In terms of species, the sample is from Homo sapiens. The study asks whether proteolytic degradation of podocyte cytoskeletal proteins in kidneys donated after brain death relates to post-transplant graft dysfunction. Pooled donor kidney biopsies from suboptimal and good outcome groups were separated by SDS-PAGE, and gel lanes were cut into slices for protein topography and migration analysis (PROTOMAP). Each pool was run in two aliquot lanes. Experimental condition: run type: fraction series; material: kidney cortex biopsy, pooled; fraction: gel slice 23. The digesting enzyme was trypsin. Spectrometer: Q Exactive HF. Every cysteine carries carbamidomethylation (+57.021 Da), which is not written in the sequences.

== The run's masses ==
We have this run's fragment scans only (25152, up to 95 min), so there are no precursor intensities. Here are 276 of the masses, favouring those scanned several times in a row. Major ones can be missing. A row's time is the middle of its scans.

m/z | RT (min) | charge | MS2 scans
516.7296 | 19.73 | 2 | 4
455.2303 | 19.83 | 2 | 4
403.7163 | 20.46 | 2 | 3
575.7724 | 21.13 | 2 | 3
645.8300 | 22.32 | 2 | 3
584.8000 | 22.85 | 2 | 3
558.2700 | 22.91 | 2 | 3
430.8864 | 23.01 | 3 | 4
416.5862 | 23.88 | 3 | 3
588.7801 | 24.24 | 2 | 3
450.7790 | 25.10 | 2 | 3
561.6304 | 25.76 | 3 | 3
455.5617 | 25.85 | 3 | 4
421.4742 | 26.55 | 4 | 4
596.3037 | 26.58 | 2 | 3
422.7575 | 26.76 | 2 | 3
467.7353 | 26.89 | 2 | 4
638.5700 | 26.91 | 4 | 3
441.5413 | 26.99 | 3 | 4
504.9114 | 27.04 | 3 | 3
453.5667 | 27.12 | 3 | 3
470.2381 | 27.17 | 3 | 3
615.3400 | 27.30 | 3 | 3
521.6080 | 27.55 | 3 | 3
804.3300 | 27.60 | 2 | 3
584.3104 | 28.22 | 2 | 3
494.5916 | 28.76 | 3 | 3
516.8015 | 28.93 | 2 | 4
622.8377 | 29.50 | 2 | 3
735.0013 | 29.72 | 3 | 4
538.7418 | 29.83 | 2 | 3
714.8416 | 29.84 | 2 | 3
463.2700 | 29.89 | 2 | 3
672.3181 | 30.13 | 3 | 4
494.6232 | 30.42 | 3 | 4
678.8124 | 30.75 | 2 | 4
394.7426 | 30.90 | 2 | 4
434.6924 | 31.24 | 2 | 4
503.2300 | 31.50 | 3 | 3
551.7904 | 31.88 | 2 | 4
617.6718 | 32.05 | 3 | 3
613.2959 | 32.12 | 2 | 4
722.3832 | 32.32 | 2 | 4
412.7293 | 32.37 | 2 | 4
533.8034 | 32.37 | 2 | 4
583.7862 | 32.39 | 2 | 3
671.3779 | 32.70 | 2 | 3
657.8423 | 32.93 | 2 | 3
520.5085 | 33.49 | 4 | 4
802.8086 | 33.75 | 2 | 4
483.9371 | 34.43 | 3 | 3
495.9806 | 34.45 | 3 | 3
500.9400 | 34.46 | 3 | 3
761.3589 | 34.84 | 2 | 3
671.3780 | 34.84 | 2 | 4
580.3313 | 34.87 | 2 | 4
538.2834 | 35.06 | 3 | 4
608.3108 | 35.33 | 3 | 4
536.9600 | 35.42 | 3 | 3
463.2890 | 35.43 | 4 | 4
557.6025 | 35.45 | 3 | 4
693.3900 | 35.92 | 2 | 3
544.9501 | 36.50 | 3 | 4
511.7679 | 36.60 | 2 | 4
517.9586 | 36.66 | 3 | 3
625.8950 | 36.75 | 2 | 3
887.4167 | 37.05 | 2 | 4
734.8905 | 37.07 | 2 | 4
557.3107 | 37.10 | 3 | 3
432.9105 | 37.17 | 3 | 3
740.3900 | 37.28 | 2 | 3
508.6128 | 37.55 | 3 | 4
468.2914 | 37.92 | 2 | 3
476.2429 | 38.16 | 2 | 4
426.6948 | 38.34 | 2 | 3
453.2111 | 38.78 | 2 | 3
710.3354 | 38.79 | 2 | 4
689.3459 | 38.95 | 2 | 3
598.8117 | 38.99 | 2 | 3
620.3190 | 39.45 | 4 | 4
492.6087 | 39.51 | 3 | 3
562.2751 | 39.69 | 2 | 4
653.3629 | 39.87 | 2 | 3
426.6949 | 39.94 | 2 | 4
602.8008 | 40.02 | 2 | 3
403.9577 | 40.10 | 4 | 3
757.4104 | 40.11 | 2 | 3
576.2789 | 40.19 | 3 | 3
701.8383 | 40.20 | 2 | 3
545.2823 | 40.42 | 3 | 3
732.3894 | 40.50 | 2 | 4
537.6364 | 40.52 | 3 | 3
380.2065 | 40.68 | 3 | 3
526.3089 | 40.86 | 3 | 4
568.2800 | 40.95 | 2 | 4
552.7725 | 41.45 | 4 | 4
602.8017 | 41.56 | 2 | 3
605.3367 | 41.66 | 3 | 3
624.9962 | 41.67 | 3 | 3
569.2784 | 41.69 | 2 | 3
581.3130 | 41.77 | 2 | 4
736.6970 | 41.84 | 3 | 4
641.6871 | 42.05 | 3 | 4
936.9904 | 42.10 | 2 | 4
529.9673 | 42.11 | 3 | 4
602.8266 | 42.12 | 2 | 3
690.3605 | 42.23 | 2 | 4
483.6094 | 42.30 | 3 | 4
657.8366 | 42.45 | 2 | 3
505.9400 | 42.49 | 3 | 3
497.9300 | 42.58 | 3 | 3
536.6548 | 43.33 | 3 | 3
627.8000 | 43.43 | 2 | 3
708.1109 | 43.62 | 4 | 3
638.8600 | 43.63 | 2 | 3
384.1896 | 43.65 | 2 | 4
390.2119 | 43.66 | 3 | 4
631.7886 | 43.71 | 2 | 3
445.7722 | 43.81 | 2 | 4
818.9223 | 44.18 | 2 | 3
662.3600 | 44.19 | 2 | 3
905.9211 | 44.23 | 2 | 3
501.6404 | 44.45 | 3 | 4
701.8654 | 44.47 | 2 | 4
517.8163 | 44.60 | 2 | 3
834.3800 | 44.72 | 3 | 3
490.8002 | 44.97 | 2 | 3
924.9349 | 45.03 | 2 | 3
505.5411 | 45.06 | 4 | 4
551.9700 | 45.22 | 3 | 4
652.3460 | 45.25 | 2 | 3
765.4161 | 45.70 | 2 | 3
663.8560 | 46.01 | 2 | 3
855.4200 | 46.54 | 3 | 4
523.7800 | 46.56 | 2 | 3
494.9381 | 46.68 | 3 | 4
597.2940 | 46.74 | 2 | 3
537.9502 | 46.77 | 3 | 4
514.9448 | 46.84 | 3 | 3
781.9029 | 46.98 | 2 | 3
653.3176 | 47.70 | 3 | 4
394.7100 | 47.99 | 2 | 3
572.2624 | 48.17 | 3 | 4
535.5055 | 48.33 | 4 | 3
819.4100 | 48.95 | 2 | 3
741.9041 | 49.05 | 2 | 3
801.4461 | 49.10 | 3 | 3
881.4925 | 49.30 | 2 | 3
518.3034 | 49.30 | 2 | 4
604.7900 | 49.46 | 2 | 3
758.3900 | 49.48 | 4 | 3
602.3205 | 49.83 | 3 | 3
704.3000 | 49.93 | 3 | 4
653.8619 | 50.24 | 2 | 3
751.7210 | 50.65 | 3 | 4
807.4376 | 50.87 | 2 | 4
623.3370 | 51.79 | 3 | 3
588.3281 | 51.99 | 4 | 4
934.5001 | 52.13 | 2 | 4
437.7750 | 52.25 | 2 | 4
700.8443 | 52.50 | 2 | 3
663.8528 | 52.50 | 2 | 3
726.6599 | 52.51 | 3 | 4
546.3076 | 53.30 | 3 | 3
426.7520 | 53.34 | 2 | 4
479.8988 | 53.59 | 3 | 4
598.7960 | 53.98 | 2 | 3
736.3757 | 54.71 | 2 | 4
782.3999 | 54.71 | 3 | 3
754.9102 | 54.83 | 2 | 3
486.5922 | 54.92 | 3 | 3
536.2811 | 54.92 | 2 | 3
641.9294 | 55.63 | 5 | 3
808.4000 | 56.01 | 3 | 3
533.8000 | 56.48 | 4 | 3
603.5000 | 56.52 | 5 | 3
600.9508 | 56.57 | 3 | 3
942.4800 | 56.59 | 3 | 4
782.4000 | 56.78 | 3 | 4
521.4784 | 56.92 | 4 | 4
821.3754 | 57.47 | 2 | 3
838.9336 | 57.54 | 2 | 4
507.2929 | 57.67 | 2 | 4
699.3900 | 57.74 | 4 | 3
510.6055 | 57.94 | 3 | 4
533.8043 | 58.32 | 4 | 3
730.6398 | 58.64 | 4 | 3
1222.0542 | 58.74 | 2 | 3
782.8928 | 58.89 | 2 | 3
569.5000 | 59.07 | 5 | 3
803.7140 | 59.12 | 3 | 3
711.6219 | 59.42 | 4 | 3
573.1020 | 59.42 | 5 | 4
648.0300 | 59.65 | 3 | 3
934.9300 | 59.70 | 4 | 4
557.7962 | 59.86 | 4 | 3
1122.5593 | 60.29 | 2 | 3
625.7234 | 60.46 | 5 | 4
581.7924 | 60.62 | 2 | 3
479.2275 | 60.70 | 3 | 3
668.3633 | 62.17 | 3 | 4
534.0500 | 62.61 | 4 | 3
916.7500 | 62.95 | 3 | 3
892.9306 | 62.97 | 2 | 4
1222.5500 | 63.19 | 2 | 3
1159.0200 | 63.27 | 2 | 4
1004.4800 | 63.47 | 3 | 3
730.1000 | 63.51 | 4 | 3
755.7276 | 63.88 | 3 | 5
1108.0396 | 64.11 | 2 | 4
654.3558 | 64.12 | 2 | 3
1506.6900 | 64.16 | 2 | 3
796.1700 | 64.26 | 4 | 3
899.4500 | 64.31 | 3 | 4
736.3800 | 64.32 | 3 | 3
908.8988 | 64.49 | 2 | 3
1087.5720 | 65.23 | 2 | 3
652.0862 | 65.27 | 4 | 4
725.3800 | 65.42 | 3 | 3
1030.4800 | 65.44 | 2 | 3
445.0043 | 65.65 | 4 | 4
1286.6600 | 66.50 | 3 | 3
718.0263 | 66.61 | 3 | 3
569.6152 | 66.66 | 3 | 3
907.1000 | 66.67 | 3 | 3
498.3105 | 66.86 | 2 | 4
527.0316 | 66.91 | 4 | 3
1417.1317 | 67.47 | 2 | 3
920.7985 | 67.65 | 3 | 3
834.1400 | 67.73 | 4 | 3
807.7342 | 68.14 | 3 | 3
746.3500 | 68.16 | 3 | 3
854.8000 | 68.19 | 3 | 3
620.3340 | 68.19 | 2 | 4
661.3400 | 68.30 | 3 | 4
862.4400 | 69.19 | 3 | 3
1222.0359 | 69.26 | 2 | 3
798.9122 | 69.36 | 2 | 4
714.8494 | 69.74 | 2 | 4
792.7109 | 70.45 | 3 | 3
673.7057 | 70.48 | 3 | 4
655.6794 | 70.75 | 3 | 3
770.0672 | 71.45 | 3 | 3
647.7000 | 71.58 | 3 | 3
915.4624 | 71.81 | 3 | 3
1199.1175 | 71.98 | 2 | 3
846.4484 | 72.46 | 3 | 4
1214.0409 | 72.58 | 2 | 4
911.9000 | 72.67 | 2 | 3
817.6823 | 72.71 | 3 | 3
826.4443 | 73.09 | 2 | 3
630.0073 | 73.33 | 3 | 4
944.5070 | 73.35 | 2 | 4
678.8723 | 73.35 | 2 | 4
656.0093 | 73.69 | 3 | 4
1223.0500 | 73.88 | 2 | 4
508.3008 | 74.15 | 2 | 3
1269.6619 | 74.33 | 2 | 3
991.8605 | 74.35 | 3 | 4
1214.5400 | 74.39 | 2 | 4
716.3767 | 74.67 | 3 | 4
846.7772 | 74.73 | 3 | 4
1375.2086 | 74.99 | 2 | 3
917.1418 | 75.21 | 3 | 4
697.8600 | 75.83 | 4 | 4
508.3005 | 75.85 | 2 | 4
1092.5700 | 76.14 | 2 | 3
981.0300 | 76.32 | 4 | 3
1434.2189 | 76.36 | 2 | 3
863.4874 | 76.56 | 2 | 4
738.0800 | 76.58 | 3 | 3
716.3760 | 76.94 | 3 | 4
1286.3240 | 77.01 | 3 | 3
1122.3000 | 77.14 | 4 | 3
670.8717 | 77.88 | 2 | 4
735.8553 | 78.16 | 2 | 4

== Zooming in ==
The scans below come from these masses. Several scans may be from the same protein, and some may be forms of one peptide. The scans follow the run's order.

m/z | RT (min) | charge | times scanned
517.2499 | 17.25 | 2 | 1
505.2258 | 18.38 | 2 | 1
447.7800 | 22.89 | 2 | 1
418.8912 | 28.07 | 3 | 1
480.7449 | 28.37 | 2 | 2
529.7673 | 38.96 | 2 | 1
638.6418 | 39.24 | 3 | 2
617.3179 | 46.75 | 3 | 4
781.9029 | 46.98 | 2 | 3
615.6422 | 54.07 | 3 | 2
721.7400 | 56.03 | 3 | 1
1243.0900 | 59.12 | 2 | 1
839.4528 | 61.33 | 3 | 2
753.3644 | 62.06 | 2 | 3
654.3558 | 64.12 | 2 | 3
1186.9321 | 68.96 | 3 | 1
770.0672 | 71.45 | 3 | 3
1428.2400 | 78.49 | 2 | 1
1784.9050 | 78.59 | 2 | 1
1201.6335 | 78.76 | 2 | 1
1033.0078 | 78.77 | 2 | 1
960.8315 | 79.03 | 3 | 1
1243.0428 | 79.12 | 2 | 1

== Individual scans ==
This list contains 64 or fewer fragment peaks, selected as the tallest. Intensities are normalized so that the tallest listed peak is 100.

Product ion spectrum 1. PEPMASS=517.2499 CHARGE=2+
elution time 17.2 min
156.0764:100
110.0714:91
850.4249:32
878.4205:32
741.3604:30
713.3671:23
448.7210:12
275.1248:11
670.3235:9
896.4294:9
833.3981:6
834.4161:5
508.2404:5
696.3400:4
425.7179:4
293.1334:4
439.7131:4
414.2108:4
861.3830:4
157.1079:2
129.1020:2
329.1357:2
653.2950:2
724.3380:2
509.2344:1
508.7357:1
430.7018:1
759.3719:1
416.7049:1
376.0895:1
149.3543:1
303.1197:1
Assignments: y1 156.0764; y2 293.1334; b3 414.2108; b6 670.3235; b7 741.3604; b8 878.4205; b8^2 439.7131; y2-H2O 275.1248; b6-NH3 653.2950; b7-NH3 724.3380; b8-NH3 861.3830; b8-H2O^2 430.7018; a7 713.3671; a8 850.4249; p-H2O^2 508.2404; p-NH3^2 508.7357; H immonium 110.0714; p-NH3^2 iso1 509.2344
Leading candidate: RQEQAGAHH 98%

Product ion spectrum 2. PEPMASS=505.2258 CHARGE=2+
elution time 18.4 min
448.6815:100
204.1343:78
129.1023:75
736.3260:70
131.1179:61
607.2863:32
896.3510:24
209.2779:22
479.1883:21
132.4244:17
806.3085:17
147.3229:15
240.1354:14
Assignments: y2 204.1343; y4 479.1883; y5 607.2863; y6 736.3260; y7 896.3510; y7^2 448.6815; b6 806.3085; y1-H2O 129.1023
Leading candidate: LCEKCDGK 99%

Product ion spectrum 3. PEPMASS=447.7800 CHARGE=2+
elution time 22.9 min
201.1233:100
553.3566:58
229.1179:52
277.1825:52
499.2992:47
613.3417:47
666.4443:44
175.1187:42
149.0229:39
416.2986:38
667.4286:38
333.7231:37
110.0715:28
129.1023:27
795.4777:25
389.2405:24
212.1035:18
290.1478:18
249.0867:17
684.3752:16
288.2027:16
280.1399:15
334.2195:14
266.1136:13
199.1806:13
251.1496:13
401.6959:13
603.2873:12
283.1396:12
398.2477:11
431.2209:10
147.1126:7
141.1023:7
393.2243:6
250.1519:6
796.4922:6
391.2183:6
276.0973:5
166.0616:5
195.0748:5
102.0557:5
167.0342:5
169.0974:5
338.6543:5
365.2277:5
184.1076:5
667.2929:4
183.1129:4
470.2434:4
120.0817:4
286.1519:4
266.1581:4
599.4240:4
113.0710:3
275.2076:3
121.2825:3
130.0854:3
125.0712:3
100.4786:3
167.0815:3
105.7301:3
Assignments: y1 175.1187; y2 288.2027; y3 416.2986; y4 553.3566; y4^2 277.1825; y5 666.4443; y5^2 333.7231; y6 795.4777; y6^2 398.2477; b2 229.1179; y6-H2O^2 389.2405; a2 201.1233; IH internal 251.1496; E immonium 102.0557; H immonium 110.0715
Leading candidate: VEIHKLR 99%
Probable co-eluting peptide: NPANPVQR (2+, m/z 448.24): b2 212.1035; b3 283.1396; y4 499.2992; y5 613.3417; y6 684.3752

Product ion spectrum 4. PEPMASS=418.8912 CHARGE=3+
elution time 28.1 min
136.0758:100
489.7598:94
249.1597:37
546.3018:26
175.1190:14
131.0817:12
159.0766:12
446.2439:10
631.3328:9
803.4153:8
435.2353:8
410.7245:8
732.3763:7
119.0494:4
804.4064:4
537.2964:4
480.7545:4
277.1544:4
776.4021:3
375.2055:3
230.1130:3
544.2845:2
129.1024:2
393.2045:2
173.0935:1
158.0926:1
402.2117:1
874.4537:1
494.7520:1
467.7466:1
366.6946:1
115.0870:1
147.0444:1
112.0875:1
Assignments: y1 175.1190; y3 435.2353; y6^2 375.2055; y8^2 446.2439; y9^2 489.7598; y10^2 546.3018; b2 277.1544; y1-NH3 158.0926; y5-NH3 631.3328; y6-NH3 732.3763; y6-NH3^2 366.6946; y8-NH3 874.4537; y9-H2O^2 480.7545; y10-H2O^2 537.2964; a2 249.1597; SA-CO internal 131.0817; SA internal 159.0766; AT internal 173.0935; SAA internal 230.1130; R-NH3 immonium 112.0875; Y immonium 136.0758
Leading candidate: YLSAATGRPYR 99%

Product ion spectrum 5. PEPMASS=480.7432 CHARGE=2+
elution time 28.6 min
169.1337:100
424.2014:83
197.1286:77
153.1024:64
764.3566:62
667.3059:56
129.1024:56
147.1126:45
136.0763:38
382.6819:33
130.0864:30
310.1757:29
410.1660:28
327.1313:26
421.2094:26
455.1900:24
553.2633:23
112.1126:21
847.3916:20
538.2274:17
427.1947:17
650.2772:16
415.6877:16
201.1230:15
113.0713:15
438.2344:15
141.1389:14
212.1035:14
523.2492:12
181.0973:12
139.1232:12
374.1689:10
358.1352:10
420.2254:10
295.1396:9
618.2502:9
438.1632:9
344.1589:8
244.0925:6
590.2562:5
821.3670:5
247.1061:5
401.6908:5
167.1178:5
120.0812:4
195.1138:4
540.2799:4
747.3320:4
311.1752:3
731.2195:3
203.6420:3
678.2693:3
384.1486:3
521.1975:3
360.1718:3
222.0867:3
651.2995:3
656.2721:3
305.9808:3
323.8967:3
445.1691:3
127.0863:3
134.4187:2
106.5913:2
Assignments: no assignments
Leading candidate: no reliable match

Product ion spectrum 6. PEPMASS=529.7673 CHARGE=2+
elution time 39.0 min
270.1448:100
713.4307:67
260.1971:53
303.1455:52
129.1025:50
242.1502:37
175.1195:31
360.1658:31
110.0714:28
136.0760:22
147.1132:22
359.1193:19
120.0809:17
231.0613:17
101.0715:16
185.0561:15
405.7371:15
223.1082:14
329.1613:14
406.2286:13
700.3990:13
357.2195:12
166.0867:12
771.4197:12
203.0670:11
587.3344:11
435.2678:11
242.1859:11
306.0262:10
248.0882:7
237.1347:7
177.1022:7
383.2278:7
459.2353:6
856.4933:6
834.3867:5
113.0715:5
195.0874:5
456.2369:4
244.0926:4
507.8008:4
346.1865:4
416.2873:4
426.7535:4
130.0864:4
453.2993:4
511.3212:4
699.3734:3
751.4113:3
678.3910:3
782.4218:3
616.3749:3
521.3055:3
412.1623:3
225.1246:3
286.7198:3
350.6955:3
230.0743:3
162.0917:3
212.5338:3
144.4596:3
Assignments: y1 166.0867; y2 223.1082; y3 360.1658; y4 459.2353; y5 587.3344; b2 231.0613; b3 359.1193; b6 699.3734; y7-NH3^2 406.2286; a2 203.0670; Q immonium 101.0715; H immonium 110.0714; F immonium 120.0809
Leading candidate: DDQLKVHGF 99%

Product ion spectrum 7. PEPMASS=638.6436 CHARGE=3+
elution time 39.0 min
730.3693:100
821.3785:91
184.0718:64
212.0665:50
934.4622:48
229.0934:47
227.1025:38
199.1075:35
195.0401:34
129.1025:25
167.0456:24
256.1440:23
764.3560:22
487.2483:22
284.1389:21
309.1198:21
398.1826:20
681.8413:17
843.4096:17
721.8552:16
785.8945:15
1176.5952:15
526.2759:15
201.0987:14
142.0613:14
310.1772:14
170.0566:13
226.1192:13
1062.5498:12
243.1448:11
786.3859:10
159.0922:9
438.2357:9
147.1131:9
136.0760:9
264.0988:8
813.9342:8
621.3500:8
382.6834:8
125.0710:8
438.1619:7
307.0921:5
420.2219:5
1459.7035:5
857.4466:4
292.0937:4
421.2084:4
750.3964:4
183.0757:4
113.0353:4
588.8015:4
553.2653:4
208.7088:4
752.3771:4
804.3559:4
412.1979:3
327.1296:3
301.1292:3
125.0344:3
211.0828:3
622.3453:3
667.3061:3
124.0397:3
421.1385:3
Assignments: y1 147.1131; y2 310.1772; y3 438.2357; y4 553.2653; y5 667.3061; y6 764.3560; y6^2 382.6834; y7 821.3785; y8 934.4622; y9 1062.5498; y10 1176.5952; y10^2 588.8015; y11^2 681.8413; y12^2 730.3693; y14^2 843.4096; b2 229.0934; y1-H2O 129.1025; y3-H2O 420.2219; y3-NH3 421.2084; y7-NH3 804.3559; y12-NH3^2 721.8552; y13-H2O^2 785.8945; y13-NH3^2 786.3859; b2-H2O 211.0828; b2-NH3 212.0665; b3-NH3 309.1198; b4-NH3 438.1619; a2 201.0987; PE-CO internal 199.1075; PE internal 227.1025; NK internal 243.1448; PW-CO internal 256.1440; PW internal 284.1389; WN internal 301.1292; PND internal 327.1296; PWN internal 398.1826; PWNK internal 526.2759; PEPWNK internal 752.3771; Y immonium 136.0760; W immonium 159.0922
Leading candidate: NNPEPWNKLGPNDQYK 99%

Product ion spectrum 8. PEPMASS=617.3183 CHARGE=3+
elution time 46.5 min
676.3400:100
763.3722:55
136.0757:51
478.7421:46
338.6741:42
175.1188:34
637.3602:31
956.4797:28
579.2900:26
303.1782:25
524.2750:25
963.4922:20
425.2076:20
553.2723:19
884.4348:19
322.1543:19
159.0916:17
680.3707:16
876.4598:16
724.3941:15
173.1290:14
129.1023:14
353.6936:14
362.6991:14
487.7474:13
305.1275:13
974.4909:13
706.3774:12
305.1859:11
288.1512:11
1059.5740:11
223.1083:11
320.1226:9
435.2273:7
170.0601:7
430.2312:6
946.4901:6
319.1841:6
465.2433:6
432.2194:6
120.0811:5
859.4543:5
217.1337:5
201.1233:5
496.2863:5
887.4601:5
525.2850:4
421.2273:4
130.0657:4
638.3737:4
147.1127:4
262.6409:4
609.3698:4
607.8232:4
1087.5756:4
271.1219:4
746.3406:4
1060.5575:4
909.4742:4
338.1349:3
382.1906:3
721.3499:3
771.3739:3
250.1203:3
Assignments: y1 175.1188; y2 303.1782; y3 432.2194; y4 579.2900; y5 676.3400; y5^2 338.6741; y6 763.3722; y6^2 382.1906; y7 876.4598; y8 963.4922; b2 288.1512; b3 425.2076; b4 524.2750; b4^2 262.6409; b5 637.3602; b5^2 319.1841; b6 724.3941; b6^2 362.6991; b7 887.4601; b8 974.4909; b8^2 487.7474; b9 1087.5756; y6-NH3 746.3406; b2-NH3 271.1219; b6-H2O 706.3774; b6-H2O^2 353.6936; b7-H2O^2 435.2273; b8-H2O 956.4797; b8-H2O^2 478.7421; a5 609.3698; a8 946.4901; a9 1059.5740; IS-CO internal 173.1290; IS internal 201.1233; SYS-H2O internal 320.1226; SYS internal 338.1349; F immonium 120.0811; Y immonium 136.0757
Leading candidate: MRHVISYSLSPFEQR 99%

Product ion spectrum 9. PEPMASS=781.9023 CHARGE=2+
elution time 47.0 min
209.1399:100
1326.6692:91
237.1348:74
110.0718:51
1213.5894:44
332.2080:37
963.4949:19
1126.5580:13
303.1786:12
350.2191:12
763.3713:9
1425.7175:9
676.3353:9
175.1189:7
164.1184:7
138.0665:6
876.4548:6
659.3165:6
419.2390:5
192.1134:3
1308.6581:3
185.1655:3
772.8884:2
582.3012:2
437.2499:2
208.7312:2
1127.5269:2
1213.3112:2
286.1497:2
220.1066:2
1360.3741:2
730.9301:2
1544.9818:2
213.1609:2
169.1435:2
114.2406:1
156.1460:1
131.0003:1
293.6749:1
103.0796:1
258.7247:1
Relative to scan 8, the neutral mass is about 287.14 Da lighter. Shared peaks include that scan's y1, y2, y5, y6, y7 and y8. Shifted by that mass: scan 8's b4 to 237.1348 (b2 here), b5 to 350.2191 (b3 here), b6 to 437.2499 (b4 here).
Assignments: y1 175.1189; y2 303.1786; y5 676.3353; y6 763.3713; y7 876.4548; y8 963.4949; y9 1126.5580; y10 1213.5894; y11 1326.6692; y12 1425.7175; b2 237.1348; b3 350.2191; b4 437.2499; y2-NH3 286.1497; y5-NH3 659.3165; y11-H2O 1308.6581; b3-H2O 332.2080; b4-H2O 419.2390; b5-H2O 582.3012; a2 209.1399; p-H2O^2 772.8884; VI-CO internal 185.1655; VI internal 213.1609; H immonium 110.0718
Leading candidate: HVISYSLSPFEQR 99%

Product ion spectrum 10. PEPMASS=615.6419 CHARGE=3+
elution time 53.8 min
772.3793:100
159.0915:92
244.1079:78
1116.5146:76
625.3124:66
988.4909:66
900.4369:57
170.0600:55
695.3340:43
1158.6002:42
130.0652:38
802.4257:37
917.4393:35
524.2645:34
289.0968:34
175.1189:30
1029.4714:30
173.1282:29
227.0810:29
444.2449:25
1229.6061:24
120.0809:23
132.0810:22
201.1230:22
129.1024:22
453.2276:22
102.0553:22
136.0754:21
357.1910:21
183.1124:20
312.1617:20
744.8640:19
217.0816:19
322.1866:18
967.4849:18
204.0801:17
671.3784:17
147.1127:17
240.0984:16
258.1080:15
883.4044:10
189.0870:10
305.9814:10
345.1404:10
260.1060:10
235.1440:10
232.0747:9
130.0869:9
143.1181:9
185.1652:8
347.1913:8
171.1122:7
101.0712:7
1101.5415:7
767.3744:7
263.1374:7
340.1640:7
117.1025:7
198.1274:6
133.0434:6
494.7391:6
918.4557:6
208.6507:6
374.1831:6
Assignments: y1 147.1127; y3 347.1913; y4 444.2449; y6 671.3784; y7 802.4257; y8 917.4393; y9 988.4909; y9^2 494.7391; y11 1158.6002; y13^2 695.3340; y14^2 744.8640; b2 244.1079; b3 357.1910; y1-H2O 129.1024; y1-NH3 130.0869; y8-NH3 900.4369; CAG internal 289.0968; E immonium 102.0553; C(cam) immonium 133.0434; W immonium 159.0915
Leading candidate: WGLVCAGLADMARPAEK 99%

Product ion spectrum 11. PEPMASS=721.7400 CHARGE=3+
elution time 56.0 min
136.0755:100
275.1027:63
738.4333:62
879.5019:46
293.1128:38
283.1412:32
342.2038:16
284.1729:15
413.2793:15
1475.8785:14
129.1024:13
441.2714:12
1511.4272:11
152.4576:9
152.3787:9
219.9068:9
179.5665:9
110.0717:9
Assignments: y2 284.1729; y13 1475.8785; y13^2 738.4333; y16^2 879.5019; b2 293.1128; y1-H2O 129.1024; b2-H2O 275.1027; PGQ internal 283.1412; VEI internal 342.2038; H immonium 110.0717; Y immonium 136.0755
Leading candidate: (+42.01)-SYIPGQPVTAVVQRVEIHK 60%

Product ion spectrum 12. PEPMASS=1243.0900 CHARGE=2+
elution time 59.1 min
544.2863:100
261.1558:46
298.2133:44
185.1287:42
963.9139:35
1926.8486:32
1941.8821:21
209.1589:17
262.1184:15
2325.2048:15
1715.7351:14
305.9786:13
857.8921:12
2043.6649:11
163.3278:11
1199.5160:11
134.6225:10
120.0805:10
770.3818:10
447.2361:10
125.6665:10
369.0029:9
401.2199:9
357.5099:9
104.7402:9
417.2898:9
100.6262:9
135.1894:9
Assignments: y2 261.1558; y3 447.2361; y4 544.2863; y6 770.3818; y13^2 857.8921; y15 1926.8486; b2 185.1287; b3 298.2133; b16 1941.8821; FN internal 262.1184; F immonium 120.0805
Leading candidate: LALFNPDVCWDRNNPEPWNK 90%

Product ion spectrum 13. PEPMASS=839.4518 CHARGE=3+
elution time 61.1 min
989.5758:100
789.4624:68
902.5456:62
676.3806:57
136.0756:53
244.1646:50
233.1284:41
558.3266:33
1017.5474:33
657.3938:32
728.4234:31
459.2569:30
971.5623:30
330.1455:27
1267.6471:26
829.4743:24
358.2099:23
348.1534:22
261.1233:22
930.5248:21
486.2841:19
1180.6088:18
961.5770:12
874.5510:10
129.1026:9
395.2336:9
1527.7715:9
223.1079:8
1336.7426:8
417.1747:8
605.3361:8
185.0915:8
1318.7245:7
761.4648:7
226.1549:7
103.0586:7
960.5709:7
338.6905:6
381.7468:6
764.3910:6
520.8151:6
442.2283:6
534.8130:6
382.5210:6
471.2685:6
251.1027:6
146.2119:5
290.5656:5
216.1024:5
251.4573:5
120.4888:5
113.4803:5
Assignments: y2 244.1646; y3 358.2099; y4 459.2569; y5 558.3266; y6 657.3938; y7 728.4234; y8 829.4743; y9 930.5248; y10 1017.5474; y11 1180.6088; y12 1267.6471; y14 1527.7715; y14^2 764.3910; b5 605.3361; b6 676.3806; b6^2 338.6905; b7 789.4624; b7^2 395.2336; b8 902.5456; b9 989.5758; b12 1336.7426; y1-H2O 129.1026; y2-H2O 226.1549; y4-NH3 442.2283; b9-H2O 971.5623; b9-H2O^2 486.2841; b10-H2O^2 534.8130; b12-H2O 1318.7245; a7 761.4648; a8 874.5510; a9 961.5770; SP internal 185.0915; YS-CO internal 223.1079; PY-CO internal 233.1284; YS internal 251.1027; PY internal 261.1233; SPY-H2O internal 330.1455; SPY internal 348.1534; Y immonium 136.0756
Leading candidate: RYTIAALLSPYSYSTTAVVTNPK 99%

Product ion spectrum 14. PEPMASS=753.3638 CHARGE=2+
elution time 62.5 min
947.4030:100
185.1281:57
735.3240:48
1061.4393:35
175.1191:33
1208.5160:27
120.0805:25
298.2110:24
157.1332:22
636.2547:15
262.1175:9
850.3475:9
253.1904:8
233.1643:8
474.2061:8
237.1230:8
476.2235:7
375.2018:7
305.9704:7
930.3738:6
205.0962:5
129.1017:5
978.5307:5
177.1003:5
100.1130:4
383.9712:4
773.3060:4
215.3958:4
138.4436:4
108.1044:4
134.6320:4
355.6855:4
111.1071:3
Against scan 12, this peptide measures about 979.45 Da lighter. Recurring here: scan 12's b2 and b3. Moved by the same mass: scan 12's y15 to 947.4030 (y7 here).
Assignments: y1 175.1191; y3 476.2235; y4 636.2547; y5 735.3240; y6 850.3475; y7 947.4030; y7^2 474.2061; y8 1061.4393; y9 1208.5160; b2 185.1281; b3 298.2110; y7-NH3 930.3738; a2 157.1332; FN internal 262.1175; LFN internal 375.2018; F immonium 120.0805
Leading candidate: LALFNPDVCWDR 99%

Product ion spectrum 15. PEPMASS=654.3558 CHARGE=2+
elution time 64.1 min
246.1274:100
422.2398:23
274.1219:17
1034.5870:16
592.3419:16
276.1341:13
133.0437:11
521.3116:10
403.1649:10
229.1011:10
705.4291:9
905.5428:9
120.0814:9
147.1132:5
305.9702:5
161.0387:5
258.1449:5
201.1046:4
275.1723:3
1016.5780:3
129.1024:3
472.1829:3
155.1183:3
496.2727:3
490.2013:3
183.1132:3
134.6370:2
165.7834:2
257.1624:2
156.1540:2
Assignments: y1 147.1132; y2 275.1723; y3 422.2398; y4 521.3116; y5 592.3419; y6 705.4291; y8 905.5428; y9 1034.5870; b2 274.1219; b3 403.1649; b4 490.2013; y1-H2O 129.1024; y2-H2O 257.1624; y2-NH3 258.1449; y9-H2O 1016.5780; b4-H2O 472.1829; a1 133.0437; a2 246.1274; FQ internal 276.1341; F immonium 120.0814
Leading candidate: CIESLIAVFQK 99%

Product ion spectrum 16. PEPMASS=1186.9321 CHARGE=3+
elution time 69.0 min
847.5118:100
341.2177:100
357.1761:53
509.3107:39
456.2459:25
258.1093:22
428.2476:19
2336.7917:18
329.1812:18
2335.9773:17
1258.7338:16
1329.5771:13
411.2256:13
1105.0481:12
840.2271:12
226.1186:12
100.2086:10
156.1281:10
Assignments: y3 341.2177; y5 509.3107; y8 847.5118; y12 1258.7338; b3 258.1093; b4 357.1761; b5 456.2459; a4 329.1812; a5 428.2476; PQ internal 226.1186
Leading candidate: AGEVVPPAM(+15.99)YQFSQYVCQQTGLQIPQLPAPPK 60%

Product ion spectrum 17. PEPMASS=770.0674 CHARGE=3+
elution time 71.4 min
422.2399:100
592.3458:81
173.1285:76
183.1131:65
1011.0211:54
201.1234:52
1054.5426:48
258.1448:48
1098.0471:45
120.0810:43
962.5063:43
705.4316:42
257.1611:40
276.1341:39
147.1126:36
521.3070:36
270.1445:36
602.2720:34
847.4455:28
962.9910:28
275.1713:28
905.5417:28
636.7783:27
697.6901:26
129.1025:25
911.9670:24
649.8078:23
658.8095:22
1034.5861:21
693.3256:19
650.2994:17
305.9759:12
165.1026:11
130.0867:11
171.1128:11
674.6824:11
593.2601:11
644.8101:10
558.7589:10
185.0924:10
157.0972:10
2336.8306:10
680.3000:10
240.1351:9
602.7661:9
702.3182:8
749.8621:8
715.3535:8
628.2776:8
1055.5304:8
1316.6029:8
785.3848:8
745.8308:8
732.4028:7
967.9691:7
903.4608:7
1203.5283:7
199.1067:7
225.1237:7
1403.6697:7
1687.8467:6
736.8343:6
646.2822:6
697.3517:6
Relative to scan 15, the neutral mass is about 1000.48 Da heavier. Recurring here: that scan's y1, y2, y3, y4, y5, y6, y8 and y9.
Assignments: y1 147.1126; y2 275.1713; y3 422.2399; y4 521.3070; y5 592.3458; y6 705.4316; y8 905.5417; y9 1034.5861; y12^2 732.4028; y14^2 847.4455; y15^2 911.9670; y16^2 962.5063; y17^2 1011.0211; y18^2 1054.5426; y19^2 1098.0471; b2 201.1234; b12^2 702.3182; b13^2 745.8308; y1-H2O 129.1025; y1-NH3 130.0867; y2-H2O 257.1611; y2-NH3 258.1448; y15-NH3^2 903.4608; b2-H2O 183.1131; b3-H2O 270.1445; b12-H2O^2 693.3256; b13-H2O^2 736.8343; a2 173.1285; SP-CO internal 157.0972; AV internal 171.1128; SP internal 185.0924; PT internal 199.1067; FQ internal 276.1341; F immonium 120.0810
Leading candidate: ISSPTETERCIESLIAVFQK 99%

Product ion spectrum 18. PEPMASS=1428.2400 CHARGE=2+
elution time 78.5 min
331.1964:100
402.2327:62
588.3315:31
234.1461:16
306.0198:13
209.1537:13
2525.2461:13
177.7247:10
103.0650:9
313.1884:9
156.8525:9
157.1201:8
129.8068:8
Assignments: y2 234.1461; y3 331.1964; y4 402.2327; y6 588.3315; y3-H2O 313.1884
Leading candidate: IYFPIRDSWNAGIMTVMSALSVAPSK with an M+1 precursor 55% or IYFPIRDSWN(+0.98)AGIMTVMSALSVAPSK 5%
The extra dalton could be deamidation or an isotope peak.

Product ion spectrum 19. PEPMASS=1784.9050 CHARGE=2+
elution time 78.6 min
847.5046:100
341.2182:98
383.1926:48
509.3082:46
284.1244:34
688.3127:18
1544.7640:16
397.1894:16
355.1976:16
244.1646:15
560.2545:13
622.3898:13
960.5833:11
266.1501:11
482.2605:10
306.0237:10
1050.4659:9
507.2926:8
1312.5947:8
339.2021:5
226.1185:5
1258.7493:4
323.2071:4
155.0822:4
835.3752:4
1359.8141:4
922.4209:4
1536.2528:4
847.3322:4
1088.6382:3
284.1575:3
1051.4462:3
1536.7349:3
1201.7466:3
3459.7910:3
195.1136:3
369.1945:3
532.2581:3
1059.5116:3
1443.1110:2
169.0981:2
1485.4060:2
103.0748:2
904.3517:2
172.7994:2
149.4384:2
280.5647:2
Assignments: y2 244.1646; y3 341.2182; y5 509.3082; y6 622.3898; y8 847.5046; y9 960.5833; y10 1088.6382; y11 1201.7466; y12 1258.7493; y13 1359.8141; b2 155.0822; b3 284.1244; b4 383.1926; b5 482.2605; y3-H2O 323.2071; a4 355.1976; PA internal 169.0981; PP internal 195.1136; PQ internal 226.1185; PPA internal 266.1501; QIP internal 339.2021; PPAM internal 397.1894; PQLPA internal 507.2926; PPAMY internal 560.2545; PPAMYQ internal 688.3127
Leading candidate: (+26.02)-AGEVVPPAMYQFSQYVCQQTGLQIPQLPAPPK 40%

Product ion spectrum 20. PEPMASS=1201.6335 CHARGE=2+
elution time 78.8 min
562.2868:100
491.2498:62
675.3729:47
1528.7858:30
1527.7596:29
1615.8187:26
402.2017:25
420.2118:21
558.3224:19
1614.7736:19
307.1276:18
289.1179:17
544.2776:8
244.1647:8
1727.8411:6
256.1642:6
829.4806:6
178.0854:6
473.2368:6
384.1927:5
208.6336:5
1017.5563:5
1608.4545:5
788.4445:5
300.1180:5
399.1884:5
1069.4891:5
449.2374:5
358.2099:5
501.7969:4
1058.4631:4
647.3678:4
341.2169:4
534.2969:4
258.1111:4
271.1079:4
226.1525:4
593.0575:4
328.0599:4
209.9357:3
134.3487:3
Against scan 13, the neutral mass is about 114.08 Da lighter. Recurring here: scan 13's y2, y3, y5, y8, y10 and y14. Moved by the same mass: scan 13's b5 to 491.2498 (b4 here), b6 to 562.2868 (b5 here), b7 to 675.3729 (b6 here).
Assignments: y2 244.1647; y3 358.2099; y5 558.3224; y8 829.4806; y10 1017.5563; y14 1527.7596; y15 1614.7736; b2 307.1276; b3 420.2118; b4 491.2498; b5 562.2868; b6 675.3729; b7 788.4445; y2-H2O 226.1525; b2-H2O 289.1179; b3-H2O 402.2017; b4-H2O 473.2368; b5-H2O 544.2776; b16-H2O 1727.8411; a1 178.0854; IAA internal 256.1642
Leading candidate: (+42.01)-YTIAALLSPYSYSTTAVVTNPK 90%

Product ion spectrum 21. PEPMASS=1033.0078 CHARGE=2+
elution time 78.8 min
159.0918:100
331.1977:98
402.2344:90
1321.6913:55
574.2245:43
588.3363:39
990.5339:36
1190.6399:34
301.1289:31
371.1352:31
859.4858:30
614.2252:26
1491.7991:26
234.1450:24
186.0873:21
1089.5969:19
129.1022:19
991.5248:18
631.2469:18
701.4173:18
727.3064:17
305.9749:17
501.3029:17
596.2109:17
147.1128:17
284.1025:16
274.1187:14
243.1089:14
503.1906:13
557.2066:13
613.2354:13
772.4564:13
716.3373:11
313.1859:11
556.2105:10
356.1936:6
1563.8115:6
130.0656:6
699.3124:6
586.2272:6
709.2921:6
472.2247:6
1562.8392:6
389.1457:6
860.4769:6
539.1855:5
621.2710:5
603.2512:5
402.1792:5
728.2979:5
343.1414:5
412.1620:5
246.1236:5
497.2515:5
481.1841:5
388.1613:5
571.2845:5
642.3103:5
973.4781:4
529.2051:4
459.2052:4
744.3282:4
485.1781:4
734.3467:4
Assignments: y1 147.1128; y2 234.1450; y3 331.1977; y4 402.2344; y5 501.3029; y6 588.3363; y7 701.4173; y8 772.4564; y9 859.4858; y10 990.5339; y11 1089.5969; y12 1190.6399; y13 1321.6913; y15 1491.7991; y16 1562.8392; b3 389.1457; b4 503.1906; b5 574.2245; b6 631.2469; b7 744.3282; y1-H2O 129.1022; y3-H2O 313.1859; b3-H2O 371.1352; b4-H2O 485.1781; b5-H2O 556.2105; b5-NH3 557.2066; b6-H2O 613.2354; b6-NH3 614.2252; b7-NH3 727.3064; a6 603.2512; a7 716.3373; NA internal 186.0873; NAG internal 243.1089; SW-CO internal 246.1236; SW internal 274.1187; WN internal 301.1289; NAGI internal 356.1936; SWN internal 388.1613; W immonium 159.0918
Leading candidate: DSWNAGIMTVMSALSVAPSK 99%

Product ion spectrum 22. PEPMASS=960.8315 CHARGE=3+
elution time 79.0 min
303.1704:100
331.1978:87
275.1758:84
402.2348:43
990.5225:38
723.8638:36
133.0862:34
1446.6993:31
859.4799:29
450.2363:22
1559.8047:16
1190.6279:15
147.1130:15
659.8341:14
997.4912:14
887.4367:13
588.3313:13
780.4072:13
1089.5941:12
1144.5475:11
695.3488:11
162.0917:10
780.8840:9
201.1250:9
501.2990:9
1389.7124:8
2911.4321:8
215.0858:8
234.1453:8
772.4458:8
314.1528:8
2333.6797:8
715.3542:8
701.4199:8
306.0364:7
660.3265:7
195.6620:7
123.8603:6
Relative to scan 21, this peptide measures about 815.47 Da heavier. Shared peaks include that scan's y5, y6, y7, y8, y9, y10, y11 and y12. Shifted by that mass: that scan's b5 to 1389.7124 (b11 here), b6 to 1446.6993 (b12 here), b7 to 1559.8047 (b13 here).
Assignments: y1 147.1130; y2 234.1453; y3 331.1978; y4 402.2348; y5 501.2990; y6 588.3313; y7 701.4199; y8 772.4458; y9 859.4799; y10 990.5225; y11 1089.5941; y12 1190.6279; b2 303.1704; b3 450.2363; b10^2 659.8341; b11 1389.7124; b11^2 695.3488; b12 1446.6993; b12^2 723.8638; b13 1559.8047; b13^2 780.4072; b12-NH3^2 715.3542; b15-H2O^2 887.4367; a2 275.1758; TV internal 201.1250
Leading candidate: (+26.02)-IYFPIRDSWNAGIMTVMSALSVAPSK 85%

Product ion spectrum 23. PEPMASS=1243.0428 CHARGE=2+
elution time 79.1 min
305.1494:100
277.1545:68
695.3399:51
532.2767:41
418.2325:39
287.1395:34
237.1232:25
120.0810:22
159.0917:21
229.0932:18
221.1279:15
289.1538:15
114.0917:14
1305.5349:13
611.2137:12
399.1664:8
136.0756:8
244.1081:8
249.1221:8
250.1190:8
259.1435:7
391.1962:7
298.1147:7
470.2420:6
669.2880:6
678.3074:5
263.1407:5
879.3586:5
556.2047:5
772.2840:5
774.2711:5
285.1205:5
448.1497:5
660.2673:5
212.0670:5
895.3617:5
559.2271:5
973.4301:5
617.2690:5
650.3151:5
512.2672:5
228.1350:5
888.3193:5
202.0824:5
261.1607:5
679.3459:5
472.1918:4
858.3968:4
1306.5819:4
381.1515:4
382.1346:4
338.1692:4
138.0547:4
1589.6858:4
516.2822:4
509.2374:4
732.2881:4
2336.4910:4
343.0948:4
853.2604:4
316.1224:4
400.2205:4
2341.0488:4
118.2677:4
Assignments: y2 237.1232; y3 338.1692; b2 305.1494; b3 418.2325; b4 532.2767; b5 695.3399; b6 858.3968; b7 973.4301; b10 1305.5349; b13 1589.6858; y8-NH3 879.3586; b2-H2O 287.1395; b3-H2O 400.2205; b5-NH3 678.3074; a1 114.0917; a2 277.1545; NS internal 202.0824; TF-CO internal 221.1279; IN internal 228.1350; NN internal 229.0932; GW internal 244.1081; TF internal 249.1221; NNS-H2O internal 298.1147; NNS internal 316.1224; YIN internal 391.1962; DM(+15.99)NA internal 448.1497; GWNN internal 472.1918; NYYD internal 556.2047; F immonium 120.0810; Y immonium 136.0756; W immonium 159.0917
Leading candidate: (+42.01)-VYINYYDM(+15.99)NAANVGWNNSTFA 90%

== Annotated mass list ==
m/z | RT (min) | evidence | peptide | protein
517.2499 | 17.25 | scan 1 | RQEQAGAHH | COA4
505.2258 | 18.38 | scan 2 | LCEKCDGK | PHF5A
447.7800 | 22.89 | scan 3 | VEIHKLR | TAX1BP3
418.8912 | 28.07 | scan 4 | YLSAATGRPYR | FMC1
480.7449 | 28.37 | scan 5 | unknown | -
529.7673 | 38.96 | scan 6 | DDQLKVHGF | EIF1
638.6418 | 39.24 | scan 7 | NNPEPWNKLGPNDQYK | NDUFA4
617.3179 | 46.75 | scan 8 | MRHVISYSLSPFEQR | UQCRQ
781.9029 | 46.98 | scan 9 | HVISYSLSPFEQR | UQCRQ
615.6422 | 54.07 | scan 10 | WGLVCAGLADMARPAEK | MPC2
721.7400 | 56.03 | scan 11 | (+42.01)-SYIPGQPVTAVVQRVEIHK (uncertain) | TAX1BP3, if the peptide is right
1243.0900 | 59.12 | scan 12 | LALFNPDVCWDRNNPEPWNK | NDUFA4
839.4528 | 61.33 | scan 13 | RYTIAALLSPYSYSTTAVVTNPK | TTR
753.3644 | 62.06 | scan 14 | LALFNPDVCWDR | NDUFA4
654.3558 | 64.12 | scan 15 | CIESLIAVFQK | S100A11
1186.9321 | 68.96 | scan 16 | AGEVVPPAM(+15.99)YQFSQYVCQQTGLQIPQLPAPPK (uncertain) | MICOS13, if the peptide is right
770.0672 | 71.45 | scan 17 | ISSPTETERCIESLIAVFQK | S100A11
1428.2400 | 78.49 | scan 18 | IYFPIRDSWNAGIMTVMSALSVAPSK with an M+1 precursor (uncertain) | MICOS13, if the peptide is right
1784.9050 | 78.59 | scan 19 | (+26.02)-AGEVVPPAMYQFSQYVCQQTGLQIPQLPAPPK (only a guess) | MICOS13, if the peptide is right
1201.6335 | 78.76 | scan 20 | (+42.01)-YTIAALLSPYSYSTTAVVTNPK | TTR
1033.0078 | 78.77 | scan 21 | DSWNAGIMTVMSALSVAPSK | MICOS13
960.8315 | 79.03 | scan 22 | (+26.02)-IYFPIRDSWNAGIMTVMSALSVAPSK | MICOS13
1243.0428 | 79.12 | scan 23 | (+42.01)-VYINYYDM(+15.99)NAANVGWNNSTFA | MIF

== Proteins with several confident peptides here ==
- Scans 7, 12 and 14: 3 peptides of Cytochrome c oxidase subunit NDUFA4 (NDUFA4, O00483). These scans cover residues 36-63 of its 81 residues.
- Scans 8 and 9: 2 peptides of Cytochrome b-c1 complex subunit 8 (UQCRQ, O14949). These scans cover residues 11-25 of its 82 residues.
- Scans 13 and 20: 2 peptides of Transthyretin (TTR, P02766). These scans cover residues 124-146 of its 147 residues.
- Scans 15 and 17: 2 peptides of Protein S100-A11 (S100A11, P31949). These scans cover residues 4-23 of its 105 residues.
- Scans 21 and 22: 2 peptides of MICOS complex subunit MIC13 (MICOS13, Q5XKP0). These scans cover residues 76-101 of its 118 residues. Scans 16, 18 and 19 may belong here too.